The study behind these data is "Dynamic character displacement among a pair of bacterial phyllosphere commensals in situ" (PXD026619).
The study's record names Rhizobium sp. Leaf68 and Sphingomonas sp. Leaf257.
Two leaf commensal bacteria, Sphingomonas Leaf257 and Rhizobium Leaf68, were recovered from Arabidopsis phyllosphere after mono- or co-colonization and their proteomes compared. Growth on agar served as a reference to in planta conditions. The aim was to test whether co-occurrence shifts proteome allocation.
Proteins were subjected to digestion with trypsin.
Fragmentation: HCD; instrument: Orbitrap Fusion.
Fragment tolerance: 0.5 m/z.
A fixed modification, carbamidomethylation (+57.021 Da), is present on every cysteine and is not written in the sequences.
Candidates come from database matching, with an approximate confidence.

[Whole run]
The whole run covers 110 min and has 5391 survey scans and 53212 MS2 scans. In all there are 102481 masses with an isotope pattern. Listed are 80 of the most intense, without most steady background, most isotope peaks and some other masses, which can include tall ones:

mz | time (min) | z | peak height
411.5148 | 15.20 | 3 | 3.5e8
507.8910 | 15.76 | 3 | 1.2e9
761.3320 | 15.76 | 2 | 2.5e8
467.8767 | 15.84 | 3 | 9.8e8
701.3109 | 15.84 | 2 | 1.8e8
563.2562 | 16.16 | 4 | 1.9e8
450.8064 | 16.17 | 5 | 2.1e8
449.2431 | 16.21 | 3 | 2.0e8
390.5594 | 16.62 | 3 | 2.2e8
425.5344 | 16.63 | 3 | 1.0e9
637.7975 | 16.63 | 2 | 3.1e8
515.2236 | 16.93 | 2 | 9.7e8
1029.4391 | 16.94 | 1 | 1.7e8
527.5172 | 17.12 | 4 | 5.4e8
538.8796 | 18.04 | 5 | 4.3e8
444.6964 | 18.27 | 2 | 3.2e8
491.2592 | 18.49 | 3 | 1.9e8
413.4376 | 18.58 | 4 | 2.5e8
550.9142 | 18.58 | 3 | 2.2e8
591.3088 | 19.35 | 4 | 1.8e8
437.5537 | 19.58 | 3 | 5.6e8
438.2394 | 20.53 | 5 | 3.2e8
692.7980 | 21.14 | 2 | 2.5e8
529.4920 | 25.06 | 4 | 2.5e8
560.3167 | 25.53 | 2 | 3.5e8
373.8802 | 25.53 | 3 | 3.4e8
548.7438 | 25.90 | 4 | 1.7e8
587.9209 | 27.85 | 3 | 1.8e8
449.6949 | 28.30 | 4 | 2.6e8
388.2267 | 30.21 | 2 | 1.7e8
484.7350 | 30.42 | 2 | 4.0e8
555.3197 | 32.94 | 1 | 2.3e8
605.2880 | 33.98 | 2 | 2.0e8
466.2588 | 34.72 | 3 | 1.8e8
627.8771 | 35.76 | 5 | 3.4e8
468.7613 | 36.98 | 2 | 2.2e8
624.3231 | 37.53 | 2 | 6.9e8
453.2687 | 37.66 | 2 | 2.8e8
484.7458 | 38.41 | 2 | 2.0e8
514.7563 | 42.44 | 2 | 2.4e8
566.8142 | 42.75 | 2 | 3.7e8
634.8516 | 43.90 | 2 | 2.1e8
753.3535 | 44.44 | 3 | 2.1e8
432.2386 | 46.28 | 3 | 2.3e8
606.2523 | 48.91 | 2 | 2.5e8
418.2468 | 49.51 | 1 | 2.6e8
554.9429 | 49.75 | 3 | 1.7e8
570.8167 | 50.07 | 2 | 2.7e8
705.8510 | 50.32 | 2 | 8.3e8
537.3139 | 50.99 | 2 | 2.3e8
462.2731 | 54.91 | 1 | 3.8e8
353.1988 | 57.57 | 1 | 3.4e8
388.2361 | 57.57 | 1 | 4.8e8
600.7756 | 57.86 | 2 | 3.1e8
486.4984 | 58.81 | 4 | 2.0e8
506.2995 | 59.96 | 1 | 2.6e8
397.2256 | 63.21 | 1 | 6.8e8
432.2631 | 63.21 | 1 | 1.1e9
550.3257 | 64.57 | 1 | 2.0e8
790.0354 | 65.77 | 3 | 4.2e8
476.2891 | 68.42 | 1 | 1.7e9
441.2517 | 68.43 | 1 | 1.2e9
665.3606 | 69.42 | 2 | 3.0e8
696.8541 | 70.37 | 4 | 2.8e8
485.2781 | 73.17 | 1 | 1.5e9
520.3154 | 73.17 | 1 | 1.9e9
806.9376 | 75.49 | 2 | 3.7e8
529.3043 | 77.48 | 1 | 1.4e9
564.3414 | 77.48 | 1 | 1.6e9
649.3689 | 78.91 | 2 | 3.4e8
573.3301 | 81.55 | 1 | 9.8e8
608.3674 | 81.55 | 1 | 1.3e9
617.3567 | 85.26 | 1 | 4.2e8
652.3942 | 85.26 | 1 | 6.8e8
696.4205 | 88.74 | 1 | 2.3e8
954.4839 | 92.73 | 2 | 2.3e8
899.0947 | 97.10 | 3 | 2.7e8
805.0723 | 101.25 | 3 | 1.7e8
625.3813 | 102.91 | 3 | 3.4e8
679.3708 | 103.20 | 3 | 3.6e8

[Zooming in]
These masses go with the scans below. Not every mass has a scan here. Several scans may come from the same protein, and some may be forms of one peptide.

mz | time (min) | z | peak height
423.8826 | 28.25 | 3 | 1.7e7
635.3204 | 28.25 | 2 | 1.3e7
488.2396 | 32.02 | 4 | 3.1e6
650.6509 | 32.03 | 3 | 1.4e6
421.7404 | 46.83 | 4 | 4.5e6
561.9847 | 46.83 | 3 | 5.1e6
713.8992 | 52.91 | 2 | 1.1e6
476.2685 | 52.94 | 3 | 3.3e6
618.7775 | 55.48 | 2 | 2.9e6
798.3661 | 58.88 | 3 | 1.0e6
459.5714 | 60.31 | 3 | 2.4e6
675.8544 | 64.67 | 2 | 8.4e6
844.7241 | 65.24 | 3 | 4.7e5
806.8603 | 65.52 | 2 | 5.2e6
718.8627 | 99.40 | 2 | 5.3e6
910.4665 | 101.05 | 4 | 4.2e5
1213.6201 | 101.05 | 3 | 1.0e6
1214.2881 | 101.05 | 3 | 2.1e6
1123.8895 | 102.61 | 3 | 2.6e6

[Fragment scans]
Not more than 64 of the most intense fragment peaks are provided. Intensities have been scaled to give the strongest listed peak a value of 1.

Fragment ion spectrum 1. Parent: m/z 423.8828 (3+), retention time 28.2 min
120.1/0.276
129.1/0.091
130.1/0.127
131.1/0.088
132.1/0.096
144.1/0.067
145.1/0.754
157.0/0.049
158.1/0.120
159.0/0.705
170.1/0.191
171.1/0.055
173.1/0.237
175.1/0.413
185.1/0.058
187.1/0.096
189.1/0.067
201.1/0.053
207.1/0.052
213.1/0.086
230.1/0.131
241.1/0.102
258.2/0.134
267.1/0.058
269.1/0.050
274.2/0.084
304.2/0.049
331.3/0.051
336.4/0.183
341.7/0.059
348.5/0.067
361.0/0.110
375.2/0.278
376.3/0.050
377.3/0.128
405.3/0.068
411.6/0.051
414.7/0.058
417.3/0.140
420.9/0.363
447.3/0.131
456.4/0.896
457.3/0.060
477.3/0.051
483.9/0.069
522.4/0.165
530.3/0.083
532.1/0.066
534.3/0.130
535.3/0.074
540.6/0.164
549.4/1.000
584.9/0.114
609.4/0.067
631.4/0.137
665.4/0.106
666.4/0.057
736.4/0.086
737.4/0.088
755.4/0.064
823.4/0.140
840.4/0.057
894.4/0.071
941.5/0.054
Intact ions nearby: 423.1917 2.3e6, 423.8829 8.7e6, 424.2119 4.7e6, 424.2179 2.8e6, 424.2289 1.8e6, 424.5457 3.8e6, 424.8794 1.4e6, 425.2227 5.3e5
Fragment matches: y1 175.1; y5^2 341.7; y6^2 377.3; y7 840.4; y7^2 420.9; y8^2 456.4; y9^2 549.4; y10^2 584.9; b2 173.1; y1-17 158.1; y3-17 477.3; y5-17 665.4; y6-17 736.4; y7-17 823.4; y8-17 894.4; y8-18^2 447.3; a2 145.1; immonium W 159.0; y5-17 iso1 666.4
Matches:
  TAWASASTYRR (high, 99%)

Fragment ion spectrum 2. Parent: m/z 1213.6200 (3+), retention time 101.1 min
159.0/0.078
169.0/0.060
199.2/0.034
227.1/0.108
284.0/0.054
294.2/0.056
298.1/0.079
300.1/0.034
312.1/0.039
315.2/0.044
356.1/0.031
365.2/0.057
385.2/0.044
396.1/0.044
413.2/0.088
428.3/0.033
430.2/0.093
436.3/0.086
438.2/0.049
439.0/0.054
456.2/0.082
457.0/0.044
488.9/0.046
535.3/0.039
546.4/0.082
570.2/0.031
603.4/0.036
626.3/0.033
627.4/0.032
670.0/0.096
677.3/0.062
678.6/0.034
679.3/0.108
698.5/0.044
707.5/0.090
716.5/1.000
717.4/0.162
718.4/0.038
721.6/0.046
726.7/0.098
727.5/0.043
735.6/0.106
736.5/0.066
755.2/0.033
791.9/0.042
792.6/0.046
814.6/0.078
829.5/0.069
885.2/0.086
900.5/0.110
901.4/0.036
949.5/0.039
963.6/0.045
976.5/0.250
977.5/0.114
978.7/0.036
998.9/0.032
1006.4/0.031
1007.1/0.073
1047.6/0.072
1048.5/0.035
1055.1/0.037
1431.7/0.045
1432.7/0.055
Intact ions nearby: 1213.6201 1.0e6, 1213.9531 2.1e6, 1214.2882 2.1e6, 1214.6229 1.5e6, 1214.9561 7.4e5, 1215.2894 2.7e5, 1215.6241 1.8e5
Fragment matches: y2 294.2; y3 365.2; y4 436.3; y5 535.3; y7 677.3; y10 976.5; y10^2 488.9; y11 1047.6; y15 1431.7; y15^2 716.5; y17^2 814.6; b4 546.4; b5 603.4; b7 829.5; b8 900.5; b12^2 679.3; b13^2 735.6; b15^2 885.2; b18^2 1055.1; b12-18^2 670.0; b8 iso1 901.4; y10 iso1 977.5; y11 iso1 1048.5
Matches:
  IRYLGPEAPEETLLWQDPVPEGTAPSDAAVAAFK (high, 99%)

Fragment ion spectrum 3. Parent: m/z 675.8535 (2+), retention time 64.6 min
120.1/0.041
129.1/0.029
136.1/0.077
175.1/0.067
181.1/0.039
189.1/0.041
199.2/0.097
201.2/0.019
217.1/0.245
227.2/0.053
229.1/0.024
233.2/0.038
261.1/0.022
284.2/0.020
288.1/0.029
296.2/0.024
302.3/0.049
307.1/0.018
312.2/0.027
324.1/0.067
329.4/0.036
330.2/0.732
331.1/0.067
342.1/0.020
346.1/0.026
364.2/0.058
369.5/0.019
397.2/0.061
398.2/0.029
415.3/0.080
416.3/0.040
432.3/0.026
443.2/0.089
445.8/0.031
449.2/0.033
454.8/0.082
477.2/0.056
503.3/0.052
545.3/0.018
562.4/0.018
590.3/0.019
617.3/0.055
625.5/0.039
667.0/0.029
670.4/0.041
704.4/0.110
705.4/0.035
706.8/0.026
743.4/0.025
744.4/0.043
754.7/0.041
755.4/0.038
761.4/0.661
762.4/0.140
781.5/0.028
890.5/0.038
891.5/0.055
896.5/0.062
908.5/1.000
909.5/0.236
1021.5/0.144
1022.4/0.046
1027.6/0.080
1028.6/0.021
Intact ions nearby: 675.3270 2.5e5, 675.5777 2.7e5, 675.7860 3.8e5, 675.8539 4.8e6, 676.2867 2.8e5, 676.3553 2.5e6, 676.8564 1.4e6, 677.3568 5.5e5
Fragment matches: y1 175.1; y2 288.1; y3 416.3; y4 503.3; y5 617.3; y6 704.4; y7 761.4; y8 908.5; y8^2 454.8; y9 1021.5; b2 217.1; b3 330.2; b4 443.2; b5 590.3; y7-18 743.4; y7-17 744.4; y8-18 890.5; y8-17 891.5; b2-18 199.2; b3-18 312.2; a2 189.1; a3 302.3; a4 415.3; immonium F 120.1; y6 iso1 705.4; y7 iso1 762.4; y8 iso1 909.5; y9 iso1 1022.4
Matches:
  TDLIFGSNSQLR (high, 99%)

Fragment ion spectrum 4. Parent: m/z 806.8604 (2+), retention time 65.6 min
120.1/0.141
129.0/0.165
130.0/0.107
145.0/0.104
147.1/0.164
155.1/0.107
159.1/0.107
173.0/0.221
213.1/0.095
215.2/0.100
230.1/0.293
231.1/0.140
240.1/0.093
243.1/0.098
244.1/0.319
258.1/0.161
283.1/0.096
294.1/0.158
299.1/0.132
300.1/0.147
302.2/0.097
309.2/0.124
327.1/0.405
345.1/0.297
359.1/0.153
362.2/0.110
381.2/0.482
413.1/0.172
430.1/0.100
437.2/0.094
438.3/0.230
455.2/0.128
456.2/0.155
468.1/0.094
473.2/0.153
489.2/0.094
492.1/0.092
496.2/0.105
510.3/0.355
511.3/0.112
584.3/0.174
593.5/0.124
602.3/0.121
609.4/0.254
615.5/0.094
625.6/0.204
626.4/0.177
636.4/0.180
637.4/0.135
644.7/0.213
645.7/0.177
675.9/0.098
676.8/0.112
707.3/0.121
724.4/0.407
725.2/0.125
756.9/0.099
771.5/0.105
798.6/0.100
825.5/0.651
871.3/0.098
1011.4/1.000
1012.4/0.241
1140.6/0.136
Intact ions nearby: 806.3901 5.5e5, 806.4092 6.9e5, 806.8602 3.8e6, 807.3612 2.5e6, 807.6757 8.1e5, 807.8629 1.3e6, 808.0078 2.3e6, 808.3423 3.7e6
Fragment matches: y1 147.1; y2 294.1; y3 381.2; y4 510.3; y5 609.4; y6 724.4; y7 825.5; y8 1011.4; y9 1140.6; b2 173.0; b3 244.1; b4 345.1; b5 473.2; b6 602.3; y1-18 129.0; y6-17 707.3; b2-18 155.1; b4-18 327.1; b5-18 455.2; b5-17 456.2; b6-18 584.3; b8-18 871.3; a2 145.0; immonium F 120.1; immonium W 159.1; y4 iso1 511.3; y6 iso1 725.2; y8 iso1 1012.4
Matches:
  GDATQEWTDVESFK (high, 99%)

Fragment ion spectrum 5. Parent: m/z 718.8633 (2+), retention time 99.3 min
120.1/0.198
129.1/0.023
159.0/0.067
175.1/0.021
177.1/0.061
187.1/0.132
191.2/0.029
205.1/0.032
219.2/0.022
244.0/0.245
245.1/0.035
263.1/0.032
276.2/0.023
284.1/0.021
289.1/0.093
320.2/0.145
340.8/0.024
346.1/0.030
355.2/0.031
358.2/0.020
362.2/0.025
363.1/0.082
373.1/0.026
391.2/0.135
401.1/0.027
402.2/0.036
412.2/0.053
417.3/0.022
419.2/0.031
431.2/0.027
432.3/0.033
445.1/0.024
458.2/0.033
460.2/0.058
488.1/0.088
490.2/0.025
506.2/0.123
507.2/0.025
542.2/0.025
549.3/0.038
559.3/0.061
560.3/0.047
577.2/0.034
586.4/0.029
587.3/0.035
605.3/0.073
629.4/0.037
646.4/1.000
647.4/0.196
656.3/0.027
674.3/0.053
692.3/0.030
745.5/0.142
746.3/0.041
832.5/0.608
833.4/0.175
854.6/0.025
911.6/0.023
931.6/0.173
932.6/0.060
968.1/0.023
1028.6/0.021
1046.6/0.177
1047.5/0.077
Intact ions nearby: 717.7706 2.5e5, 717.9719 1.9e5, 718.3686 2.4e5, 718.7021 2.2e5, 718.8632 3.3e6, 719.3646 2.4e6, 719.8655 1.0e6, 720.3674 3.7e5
Fragment matches: y1 175.1; y3 289.1; y4 402.2; y5 549.3; y6 646.4; y7 745.5; y8 832.5; y9 931.6; y10 1046.6; b2 187.1; b3 244.0; b4 391.2; b5 506.2; b6 605.3; b7 692.3; y6-17 629.4; y10-18 1028.6; b4-18 373.1; b5-18 488.1; b6-18 587.3; b7-18 674.3; a2 159.0; a4 363.1; a6 577.2; immonium F 120.1; b5 iso1 507.2; y6 iso1 647.4; y7 iso1 746.3; y8 iso1 833.4; y9 iso1 932.6; y10 iso1 1047.5
Matches:
  DAGFDVSVPFLGGR (high, 99%)

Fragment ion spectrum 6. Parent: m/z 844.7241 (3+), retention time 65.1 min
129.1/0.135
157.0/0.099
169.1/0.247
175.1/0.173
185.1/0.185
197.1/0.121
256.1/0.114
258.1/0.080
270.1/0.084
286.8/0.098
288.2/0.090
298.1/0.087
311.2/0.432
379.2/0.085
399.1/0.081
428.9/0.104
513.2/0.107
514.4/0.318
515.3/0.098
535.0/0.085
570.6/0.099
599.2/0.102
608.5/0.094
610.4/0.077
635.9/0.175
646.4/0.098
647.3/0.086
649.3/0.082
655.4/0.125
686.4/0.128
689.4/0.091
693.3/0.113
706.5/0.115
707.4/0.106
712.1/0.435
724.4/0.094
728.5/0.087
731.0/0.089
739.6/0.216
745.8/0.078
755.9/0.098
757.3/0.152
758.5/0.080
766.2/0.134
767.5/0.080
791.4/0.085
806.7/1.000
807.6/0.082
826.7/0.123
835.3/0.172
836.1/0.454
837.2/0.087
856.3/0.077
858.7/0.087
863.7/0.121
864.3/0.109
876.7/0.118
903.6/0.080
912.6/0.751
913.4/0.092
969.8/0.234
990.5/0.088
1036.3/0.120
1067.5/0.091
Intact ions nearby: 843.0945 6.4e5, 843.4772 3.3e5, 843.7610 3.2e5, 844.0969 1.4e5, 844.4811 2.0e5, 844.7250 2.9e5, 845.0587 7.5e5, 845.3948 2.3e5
Fragment matches: y1 175.1; y4 514.4; y4^2 258.1; y7 856.3; y7^2 428.9; y9^2 535.0; y11^2 635.9; y12^2 693.3; y14^2 806.7; y15^2 864.3; y16^2 912.6; y17^2 969.8; y19^2 1067.5; y19^3 712.1; y20^3 745.8; b2 298.1; b3 399.1; y6-18 767.5; a2 270.1; y4 iso1 515.3
Matches:
  [Gln->pyro-Glu]-QWTPVNPDPEDMAPDARDPNKR (high, 99%)

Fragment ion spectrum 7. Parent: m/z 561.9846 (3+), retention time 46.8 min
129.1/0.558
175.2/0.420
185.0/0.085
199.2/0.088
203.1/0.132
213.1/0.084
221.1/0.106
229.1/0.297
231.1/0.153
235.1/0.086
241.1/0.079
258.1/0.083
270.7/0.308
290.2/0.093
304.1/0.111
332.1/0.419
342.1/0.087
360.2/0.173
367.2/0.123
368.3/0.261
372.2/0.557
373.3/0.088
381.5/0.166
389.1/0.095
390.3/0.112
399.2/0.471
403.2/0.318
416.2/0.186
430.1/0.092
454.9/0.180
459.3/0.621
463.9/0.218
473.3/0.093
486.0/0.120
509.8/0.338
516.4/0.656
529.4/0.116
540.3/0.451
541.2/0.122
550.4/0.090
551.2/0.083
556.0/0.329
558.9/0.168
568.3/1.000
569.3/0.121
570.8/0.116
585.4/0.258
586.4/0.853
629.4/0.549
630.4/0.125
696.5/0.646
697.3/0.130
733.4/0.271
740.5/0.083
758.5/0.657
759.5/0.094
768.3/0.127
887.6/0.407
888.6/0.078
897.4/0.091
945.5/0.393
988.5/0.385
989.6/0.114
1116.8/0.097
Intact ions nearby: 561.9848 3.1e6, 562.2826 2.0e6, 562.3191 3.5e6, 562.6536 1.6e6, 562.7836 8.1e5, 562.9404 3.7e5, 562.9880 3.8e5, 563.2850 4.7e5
Fragment matches: y1 175.2; y2 290.2; y3 403.2; y4 516.4; y5 629.4; y6 758.5; y7 887.6; y8 988.5; y9^2 558.9; b2 258.1; b3 372.2; b4^2 235.1; b5 568.3; b6 696.5; b7^2 399.2; b8^2 463.9; y6-18 740.5; y8-18^2 486.0; b2-17 241.1; b8-18^2 454.9; b7-18^2 or b10^3 390.3; prec-18^3 556.0; b3 iso1 373.3; b5 iso1 569.3; y5 iso1 630.4; b6 iso1 697.3; y6 iso1 759.5; y7 iso1 888.6; y8 iso1 989.6
Matches:
  TRNPVKTEELLLDR (high, 99%)

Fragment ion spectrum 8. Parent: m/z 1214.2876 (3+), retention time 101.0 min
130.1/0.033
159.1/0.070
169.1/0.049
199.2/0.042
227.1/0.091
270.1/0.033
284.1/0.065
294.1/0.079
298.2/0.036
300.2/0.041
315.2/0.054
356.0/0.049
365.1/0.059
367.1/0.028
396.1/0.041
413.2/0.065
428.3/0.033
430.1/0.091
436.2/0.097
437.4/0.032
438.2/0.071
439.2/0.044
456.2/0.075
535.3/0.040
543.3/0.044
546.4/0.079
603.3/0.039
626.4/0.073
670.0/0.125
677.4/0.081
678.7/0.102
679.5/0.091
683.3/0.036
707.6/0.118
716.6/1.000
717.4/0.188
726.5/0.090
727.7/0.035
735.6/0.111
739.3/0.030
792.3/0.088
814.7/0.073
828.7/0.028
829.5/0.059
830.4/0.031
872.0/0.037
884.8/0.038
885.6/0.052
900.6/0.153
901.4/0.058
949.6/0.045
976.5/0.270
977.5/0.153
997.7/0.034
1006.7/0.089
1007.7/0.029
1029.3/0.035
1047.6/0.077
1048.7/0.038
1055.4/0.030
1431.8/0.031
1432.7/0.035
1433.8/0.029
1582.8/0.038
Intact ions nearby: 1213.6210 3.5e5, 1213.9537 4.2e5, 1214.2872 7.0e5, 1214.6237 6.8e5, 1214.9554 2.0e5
Fragment matches: y2 294.1; y3 365.1; y4 436.2; y5 535.3; y7 677.4; y10 976.5; y11 1047.6; y15 1431.8; y15^2 716.6; y17^2 814.7; y18^2 872.0; y20^2 1029.3; b2 270.1; b4 546.4; b5 603.3; b7 829.5; b8 900.6; b12^2 678.7; b13^2 735.6; b14 1582.8; b17^2 1006.7; y1-17 130.1; y15-18^2 707.6; b12-18^2 670.0; b13-18^2 726.5; y8 or b14^2 792.3; immonium W 159.1; y4 iso1 437.4; b7 iso1 830.4; b8 iso1 901.4; y10 iso1 977.5; y11 iso1 1048.7; y15 iso1 1432.7
Matches:
  IRYLGPEAPEETLLWQDPVPEGTAPSDAAVAAFK picked at isotope +2 (high, 98%)

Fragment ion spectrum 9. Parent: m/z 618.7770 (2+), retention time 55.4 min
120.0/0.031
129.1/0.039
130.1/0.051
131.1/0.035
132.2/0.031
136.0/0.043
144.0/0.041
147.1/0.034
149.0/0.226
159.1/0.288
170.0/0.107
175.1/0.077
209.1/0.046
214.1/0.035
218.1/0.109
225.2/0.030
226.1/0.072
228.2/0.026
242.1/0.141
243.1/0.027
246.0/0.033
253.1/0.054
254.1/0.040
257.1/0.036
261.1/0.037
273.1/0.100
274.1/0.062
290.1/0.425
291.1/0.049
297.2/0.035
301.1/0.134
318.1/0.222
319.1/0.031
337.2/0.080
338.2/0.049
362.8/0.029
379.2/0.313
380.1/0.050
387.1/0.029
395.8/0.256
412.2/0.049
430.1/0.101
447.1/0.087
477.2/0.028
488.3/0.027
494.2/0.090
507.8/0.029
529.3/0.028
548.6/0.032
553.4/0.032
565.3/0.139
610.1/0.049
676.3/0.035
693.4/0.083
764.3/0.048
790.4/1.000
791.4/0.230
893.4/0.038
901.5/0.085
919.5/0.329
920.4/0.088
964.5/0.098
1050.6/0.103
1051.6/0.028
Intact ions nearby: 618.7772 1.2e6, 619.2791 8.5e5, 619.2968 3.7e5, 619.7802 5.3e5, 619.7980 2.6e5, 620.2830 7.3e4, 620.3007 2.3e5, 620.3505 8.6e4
Fragment matches: y1 175.1; y3 379.2; y4 494.2; y5 565.3; y6 693.4; y7 790.4; y7^2 395.8; y8 919.5; y9 1050.6; b2 318.1; b3 447.1; y4-17 477.2; y6-17 676.3; y8-18 901.5; b2-17 301.1; b3-17 430.1; a2 290.1; y3 iso1 380.1; y7 iso1 791.4; y8 iso1 920.4; y9 iso1 1051.6
Matches:
  WMEPQADGFR (high, 99%)

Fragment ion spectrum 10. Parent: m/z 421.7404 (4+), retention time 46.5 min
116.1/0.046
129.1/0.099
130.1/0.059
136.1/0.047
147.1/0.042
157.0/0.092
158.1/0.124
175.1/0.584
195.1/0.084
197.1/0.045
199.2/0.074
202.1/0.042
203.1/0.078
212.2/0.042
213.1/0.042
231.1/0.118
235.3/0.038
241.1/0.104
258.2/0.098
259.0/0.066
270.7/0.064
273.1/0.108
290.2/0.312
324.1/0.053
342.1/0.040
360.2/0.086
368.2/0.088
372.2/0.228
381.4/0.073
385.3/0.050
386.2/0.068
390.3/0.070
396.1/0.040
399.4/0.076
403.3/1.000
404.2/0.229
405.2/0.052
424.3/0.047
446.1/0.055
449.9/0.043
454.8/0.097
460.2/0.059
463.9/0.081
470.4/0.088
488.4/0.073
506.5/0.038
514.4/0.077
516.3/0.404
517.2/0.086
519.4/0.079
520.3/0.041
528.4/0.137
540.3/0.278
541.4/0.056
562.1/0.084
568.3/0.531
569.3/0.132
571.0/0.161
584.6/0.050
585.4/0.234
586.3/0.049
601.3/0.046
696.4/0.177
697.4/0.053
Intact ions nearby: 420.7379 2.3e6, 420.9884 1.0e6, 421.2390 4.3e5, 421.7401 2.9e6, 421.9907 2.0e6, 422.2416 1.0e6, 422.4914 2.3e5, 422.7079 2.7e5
Same neutral mass as scan 7, in a different charge state and at about the same time. Recurring here: that scan's b3, b5, b6, b8^2, y1, y2, y3 and y4.
Fragment matches: y1 175.1; y2 290.2; y3 403.3; y4 516.3; b2 258.2; b3 372.2; b5 568.3; b6 696.4; b8^2 463.9; y1-18 157.0; y1-17 158.1; y2-17 273.1; y3-17 386.2; b2-17 241.1; b8-18^2 454.8; a5 540.3; b9^2 or y13^3 528.4; y3 iso1 404.2; y4 iso1 517.2; b5 iso1 569.3; b6 iso1 697.4
Matches:
  TRNPVKTEELLLDR (high, 99%)

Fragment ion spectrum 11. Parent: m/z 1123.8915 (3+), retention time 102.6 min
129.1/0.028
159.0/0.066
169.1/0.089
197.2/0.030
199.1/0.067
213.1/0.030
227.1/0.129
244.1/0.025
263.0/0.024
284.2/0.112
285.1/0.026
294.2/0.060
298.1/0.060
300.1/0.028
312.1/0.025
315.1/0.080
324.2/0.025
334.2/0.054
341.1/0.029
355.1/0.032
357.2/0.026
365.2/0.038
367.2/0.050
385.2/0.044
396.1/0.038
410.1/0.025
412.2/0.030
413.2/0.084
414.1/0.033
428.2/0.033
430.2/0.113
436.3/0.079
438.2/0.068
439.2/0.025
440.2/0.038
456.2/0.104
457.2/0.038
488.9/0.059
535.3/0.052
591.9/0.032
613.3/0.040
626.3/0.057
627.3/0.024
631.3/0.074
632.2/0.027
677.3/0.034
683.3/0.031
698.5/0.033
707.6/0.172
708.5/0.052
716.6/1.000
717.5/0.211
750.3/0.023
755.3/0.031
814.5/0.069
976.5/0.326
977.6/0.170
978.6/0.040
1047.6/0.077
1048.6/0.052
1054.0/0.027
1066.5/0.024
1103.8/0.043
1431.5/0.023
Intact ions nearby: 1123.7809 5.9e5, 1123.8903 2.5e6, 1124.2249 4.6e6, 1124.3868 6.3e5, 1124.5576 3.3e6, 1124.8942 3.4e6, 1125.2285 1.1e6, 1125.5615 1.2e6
Against scan 2, this peptide measures about 269.19 Da lighter. The peaks in common include that scan's y2, y3, y4, y5, y10, y10^2, y11 and y15^2. Shifted by that mass: that scan's b5 to 334.2 (b3 here), b8 to 631.3 (b6 here).
Fragment matches: y2 294.2; y3 365.2; y4 436.3; y5 535.3; y9^2 440.2; y10 976.5; y10^2 488.9; y11 1047.6; y15^2 716.6; b3 334.2; b6 631.3; y1-18 129.1; y15-18^2 707.6; b4-18 413.2; b6-18 613.3; b4-18 iso1 414.1; b6 iso1 632.2; y10 iso1 977.6; y11 iso1 1048.6
Matches:
  YLGPEAPEETLLWQDPVPEGTAPSDAAVAAFK (fairly high, 90%)

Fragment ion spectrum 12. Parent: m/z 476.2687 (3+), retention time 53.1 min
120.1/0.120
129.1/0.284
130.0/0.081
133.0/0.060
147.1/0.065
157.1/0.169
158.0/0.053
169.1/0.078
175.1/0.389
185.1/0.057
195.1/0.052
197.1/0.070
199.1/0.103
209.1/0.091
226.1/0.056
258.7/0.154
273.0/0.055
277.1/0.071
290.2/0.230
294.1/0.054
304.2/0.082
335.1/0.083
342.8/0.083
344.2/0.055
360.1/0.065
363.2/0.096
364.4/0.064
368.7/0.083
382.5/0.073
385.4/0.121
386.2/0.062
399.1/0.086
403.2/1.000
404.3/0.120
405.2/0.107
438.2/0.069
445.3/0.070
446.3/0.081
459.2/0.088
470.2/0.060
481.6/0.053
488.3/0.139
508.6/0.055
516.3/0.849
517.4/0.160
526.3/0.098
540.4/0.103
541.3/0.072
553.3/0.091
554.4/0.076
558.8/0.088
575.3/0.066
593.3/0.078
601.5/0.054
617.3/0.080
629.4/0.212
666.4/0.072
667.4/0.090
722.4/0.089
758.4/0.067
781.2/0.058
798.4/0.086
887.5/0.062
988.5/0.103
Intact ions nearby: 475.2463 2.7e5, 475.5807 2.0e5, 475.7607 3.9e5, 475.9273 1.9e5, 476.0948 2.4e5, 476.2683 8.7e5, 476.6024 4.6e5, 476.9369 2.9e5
Compared with scan 7, the neutral mass is about 257.15 Da lighter. Shared peaks include that scan's y2, y3, y4, y5, y6, y7, y8 and y9^2. Moved by the same mass, divided by the ion's charge: scan 7's b8^2 to 335.1 (b6^2 here).
Fragment matches: y1 175.1; y2 290.2; y3 403.2; y4 516.3; y4^2 258.7; y5 629.4; y6 758.4; y7 887.5; y8 988.5; y9^2 558.8; b5 540.4; b6^2 335.1; b7 798.4; y1-18 157.1; b2-17 195.1; b3-17 294.1; y3 iso1 404.3; y4 iso1 517.4
Matches:
  NPVKTEELLLDR (high, 99%)

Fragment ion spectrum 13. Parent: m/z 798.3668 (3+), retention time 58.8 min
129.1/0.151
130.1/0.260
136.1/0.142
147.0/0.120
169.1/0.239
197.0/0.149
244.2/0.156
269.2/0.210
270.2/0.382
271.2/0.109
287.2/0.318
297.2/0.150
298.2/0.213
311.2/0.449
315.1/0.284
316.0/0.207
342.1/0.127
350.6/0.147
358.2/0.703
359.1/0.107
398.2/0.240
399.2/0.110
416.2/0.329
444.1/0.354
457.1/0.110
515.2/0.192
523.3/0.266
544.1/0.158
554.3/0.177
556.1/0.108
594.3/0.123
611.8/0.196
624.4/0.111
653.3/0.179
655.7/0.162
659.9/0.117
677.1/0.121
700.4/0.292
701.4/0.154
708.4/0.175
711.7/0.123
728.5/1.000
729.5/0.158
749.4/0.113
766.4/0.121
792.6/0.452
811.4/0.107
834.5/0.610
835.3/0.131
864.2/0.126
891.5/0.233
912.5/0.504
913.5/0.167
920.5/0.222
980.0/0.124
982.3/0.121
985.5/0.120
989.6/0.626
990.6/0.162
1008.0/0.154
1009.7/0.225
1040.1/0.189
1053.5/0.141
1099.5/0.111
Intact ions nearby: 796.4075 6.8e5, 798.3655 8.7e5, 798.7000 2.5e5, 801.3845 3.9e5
Fragment matches: y1 147.0; y3 358.2; y6 700.4; y8 912.5; y13^2 728.5; y15^2 834.5; y16^2 891.5; y18^2 989.6; y19^2 1040.1; b2 315.1; b3 416.2; y1-18 129.1; y1-17 130.1; b2-17 298.2; b5-18 594.3; b6-18 708.4; a2 287.2; prec-18^3 792.6; y3 iso1 359.1; y6 iso1 701.4; y8 iso1 913.5
Matches:
  QWTPVNPDPEDMAPDARDPNK (fairly high, 90%)

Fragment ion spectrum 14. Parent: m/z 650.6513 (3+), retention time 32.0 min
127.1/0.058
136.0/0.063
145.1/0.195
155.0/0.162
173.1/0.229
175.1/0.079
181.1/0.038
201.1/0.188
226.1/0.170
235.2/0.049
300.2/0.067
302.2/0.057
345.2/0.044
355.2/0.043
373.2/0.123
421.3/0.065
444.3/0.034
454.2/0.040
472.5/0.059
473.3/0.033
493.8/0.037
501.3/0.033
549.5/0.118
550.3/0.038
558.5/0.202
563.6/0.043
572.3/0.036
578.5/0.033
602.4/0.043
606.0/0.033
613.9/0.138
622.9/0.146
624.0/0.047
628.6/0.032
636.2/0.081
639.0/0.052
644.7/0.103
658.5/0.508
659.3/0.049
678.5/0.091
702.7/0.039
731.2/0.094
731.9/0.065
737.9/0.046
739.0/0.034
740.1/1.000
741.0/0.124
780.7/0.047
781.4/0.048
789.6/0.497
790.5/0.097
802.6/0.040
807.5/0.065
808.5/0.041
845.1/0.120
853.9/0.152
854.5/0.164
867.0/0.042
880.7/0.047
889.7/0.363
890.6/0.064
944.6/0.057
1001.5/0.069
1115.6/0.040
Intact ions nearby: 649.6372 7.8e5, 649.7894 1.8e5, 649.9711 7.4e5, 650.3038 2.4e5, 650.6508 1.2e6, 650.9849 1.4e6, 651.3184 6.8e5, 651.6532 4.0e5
Fragment matches: y1 175.1; y3 421.3; y5 678.5; y6 807.5; y7 944.6; y8 1001.5; y8^2 501.3; y9 1115.6; y9^2 558.5; y10^2 622.9; y11^2 658.5; y12^2 740.1; y13^2 789.6; y14^2 853.9; y15^2 889.7; b2 173.1; b4 373.2; b11^2 572.3; y10-18^2 613.9; y14-18^2 845.1; b2-18 155.0; b3-18 226.1; b4-18 355.2; b5-18 454.2; a2 145.1; a4 345.2; a5 444.3; y4 or y9-18^2 549.5; prec-18^3 644.7; immonium Y 136.0; y6 iso1 808.5
Matches:
  ATAEVYAENGHEEKFVR (high, 99%)

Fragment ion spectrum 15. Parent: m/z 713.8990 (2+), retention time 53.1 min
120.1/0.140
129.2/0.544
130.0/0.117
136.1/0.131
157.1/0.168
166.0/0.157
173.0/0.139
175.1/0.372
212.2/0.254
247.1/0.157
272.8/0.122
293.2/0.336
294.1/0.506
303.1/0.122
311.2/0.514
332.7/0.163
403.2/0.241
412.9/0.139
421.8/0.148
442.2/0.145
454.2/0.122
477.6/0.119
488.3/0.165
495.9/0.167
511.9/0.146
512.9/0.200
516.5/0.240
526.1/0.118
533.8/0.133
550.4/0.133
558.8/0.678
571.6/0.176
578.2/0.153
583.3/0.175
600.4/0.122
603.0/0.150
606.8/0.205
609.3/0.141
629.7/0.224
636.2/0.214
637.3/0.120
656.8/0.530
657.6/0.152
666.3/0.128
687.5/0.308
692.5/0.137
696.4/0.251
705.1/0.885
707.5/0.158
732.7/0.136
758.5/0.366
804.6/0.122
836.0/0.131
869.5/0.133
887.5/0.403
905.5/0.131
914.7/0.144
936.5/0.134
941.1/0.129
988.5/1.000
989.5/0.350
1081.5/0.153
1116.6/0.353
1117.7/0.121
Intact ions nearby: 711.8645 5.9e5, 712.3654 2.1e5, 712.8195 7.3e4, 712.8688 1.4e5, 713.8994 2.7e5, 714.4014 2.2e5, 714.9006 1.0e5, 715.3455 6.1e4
Same neutral mass as scan 12, at another charge and at about the same time. Shared peaks include that scan's y1, y3, y4, y6, y7, y8 and y9^2.
Fragment matches: y1 175.1; y3 403.2; y4 516.5; y6 758.5; y7 887.5; y8 988.5; y9 1116.6; y9^2 558.8; y11^2 656.8; b2 212.2; b3 311.2; y1-18 157.1; y7-18 869.5; b3-18 293.2; b3-17 294.1; prec-18^2 705.1; y8 iso1 989.5; y9 iso1 1117.7
Matches:
  NPVKTEELLLDR (high, 99%)

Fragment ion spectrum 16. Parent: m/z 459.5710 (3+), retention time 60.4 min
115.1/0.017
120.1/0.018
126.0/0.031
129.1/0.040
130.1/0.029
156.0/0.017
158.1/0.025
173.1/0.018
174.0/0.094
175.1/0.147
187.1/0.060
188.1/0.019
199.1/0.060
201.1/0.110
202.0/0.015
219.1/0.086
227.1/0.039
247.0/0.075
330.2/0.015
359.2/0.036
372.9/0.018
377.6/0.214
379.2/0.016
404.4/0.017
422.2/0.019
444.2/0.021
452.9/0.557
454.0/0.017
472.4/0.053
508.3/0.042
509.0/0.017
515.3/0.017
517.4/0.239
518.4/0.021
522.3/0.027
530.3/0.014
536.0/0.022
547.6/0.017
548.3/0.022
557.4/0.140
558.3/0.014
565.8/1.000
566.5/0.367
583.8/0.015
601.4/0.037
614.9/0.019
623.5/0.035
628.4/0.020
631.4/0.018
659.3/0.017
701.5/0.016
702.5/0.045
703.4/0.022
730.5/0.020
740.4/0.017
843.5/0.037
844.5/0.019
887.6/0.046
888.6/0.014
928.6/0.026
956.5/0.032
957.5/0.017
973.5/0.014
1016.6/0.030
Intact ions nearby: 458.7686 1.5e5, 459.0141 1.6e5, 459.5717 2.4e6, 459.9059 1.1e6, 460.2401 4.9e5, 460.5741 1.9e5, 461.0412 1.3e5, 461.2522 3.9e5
Fragment matches: y1 175.1; y3 359.2; y4 472.4; y5 601.4; y7^2 452.9; y8^2 517.4; y9^2 565.8; y9^3 377.6; y10^2 623.5; b2 247.0; y1-17 158.1; y8-17 1016.6; y8-18^2 508.3; a2 219.1
Matches:
  MDPEFREIALR (high, 99%)

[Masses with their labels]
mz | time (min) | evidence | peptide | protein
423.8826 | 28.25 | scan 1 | TAWASASTYRR | katG
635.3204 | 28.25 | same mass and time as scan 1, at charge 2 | TAWASASTYRR | katG
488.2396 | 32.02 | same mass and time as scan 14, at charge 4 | ATAEVYAENGHEEKFVR | katG
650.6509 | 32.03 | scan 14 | ATAEVYAENGHEEKFVR | katG
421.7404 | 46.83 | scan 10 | TRNPVKTEELLLDR | katG
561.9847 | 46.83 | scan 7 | TRNPVKTEELLLDR | katG
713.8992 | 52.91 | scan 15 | NPVKTEELLLDR | katG
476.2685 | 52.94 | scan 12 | NPVKTEELLLDR | katG
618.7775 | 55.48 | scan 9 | WMEPQADGFR | katG
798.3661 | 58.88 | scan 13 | QWTPVNPDPEDMAPDARDPNK | katG
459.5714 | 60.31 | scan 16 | MDPEFREIALR | katG
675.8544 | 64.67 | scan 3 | TDLIFGSNSQLR | katG
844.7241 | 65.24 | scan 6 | [Gln->pyro-Glu]-QWTPVNPDPEDMAPDARDPNKR | katG
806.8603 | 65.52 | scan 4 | GDATQEWTDVESFK | katG
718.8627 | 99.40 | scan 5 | DAGFDVSVPFLGGR | katG
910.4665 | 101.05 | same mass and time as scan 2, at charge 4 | IRYLGPEAPEETLLWQDPVPEGTAPSDAAVAAFK | katG
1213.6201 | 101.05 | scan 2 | IRYLGPEAPEETLLWQDPVPEGTAPSDAAVAAFK | katG
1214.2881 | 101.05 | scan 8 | IRYLGPEAPEETLLWQDPVPEGTAPSDAAVAAFK picked at isotope +2 | katG
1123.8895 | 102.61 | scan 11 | YLGPEAPEETLLWQDPVPEGTAPSDAAVAAFK | katG

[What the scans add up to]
- Scans 1, 2, 3, 4, 5, 6, 7, 8, 9, 10, 11, 12, 13, 14, 15 and 16: 13 peptides of Catalase-peroxidase (katG, A0ABU5LLH5, Sphingomonas sanguinis). These scans cover residues 353-374, 388-398, 426-459, 475-485, 547-584, 589-602 and 685-713 of its 741 residues.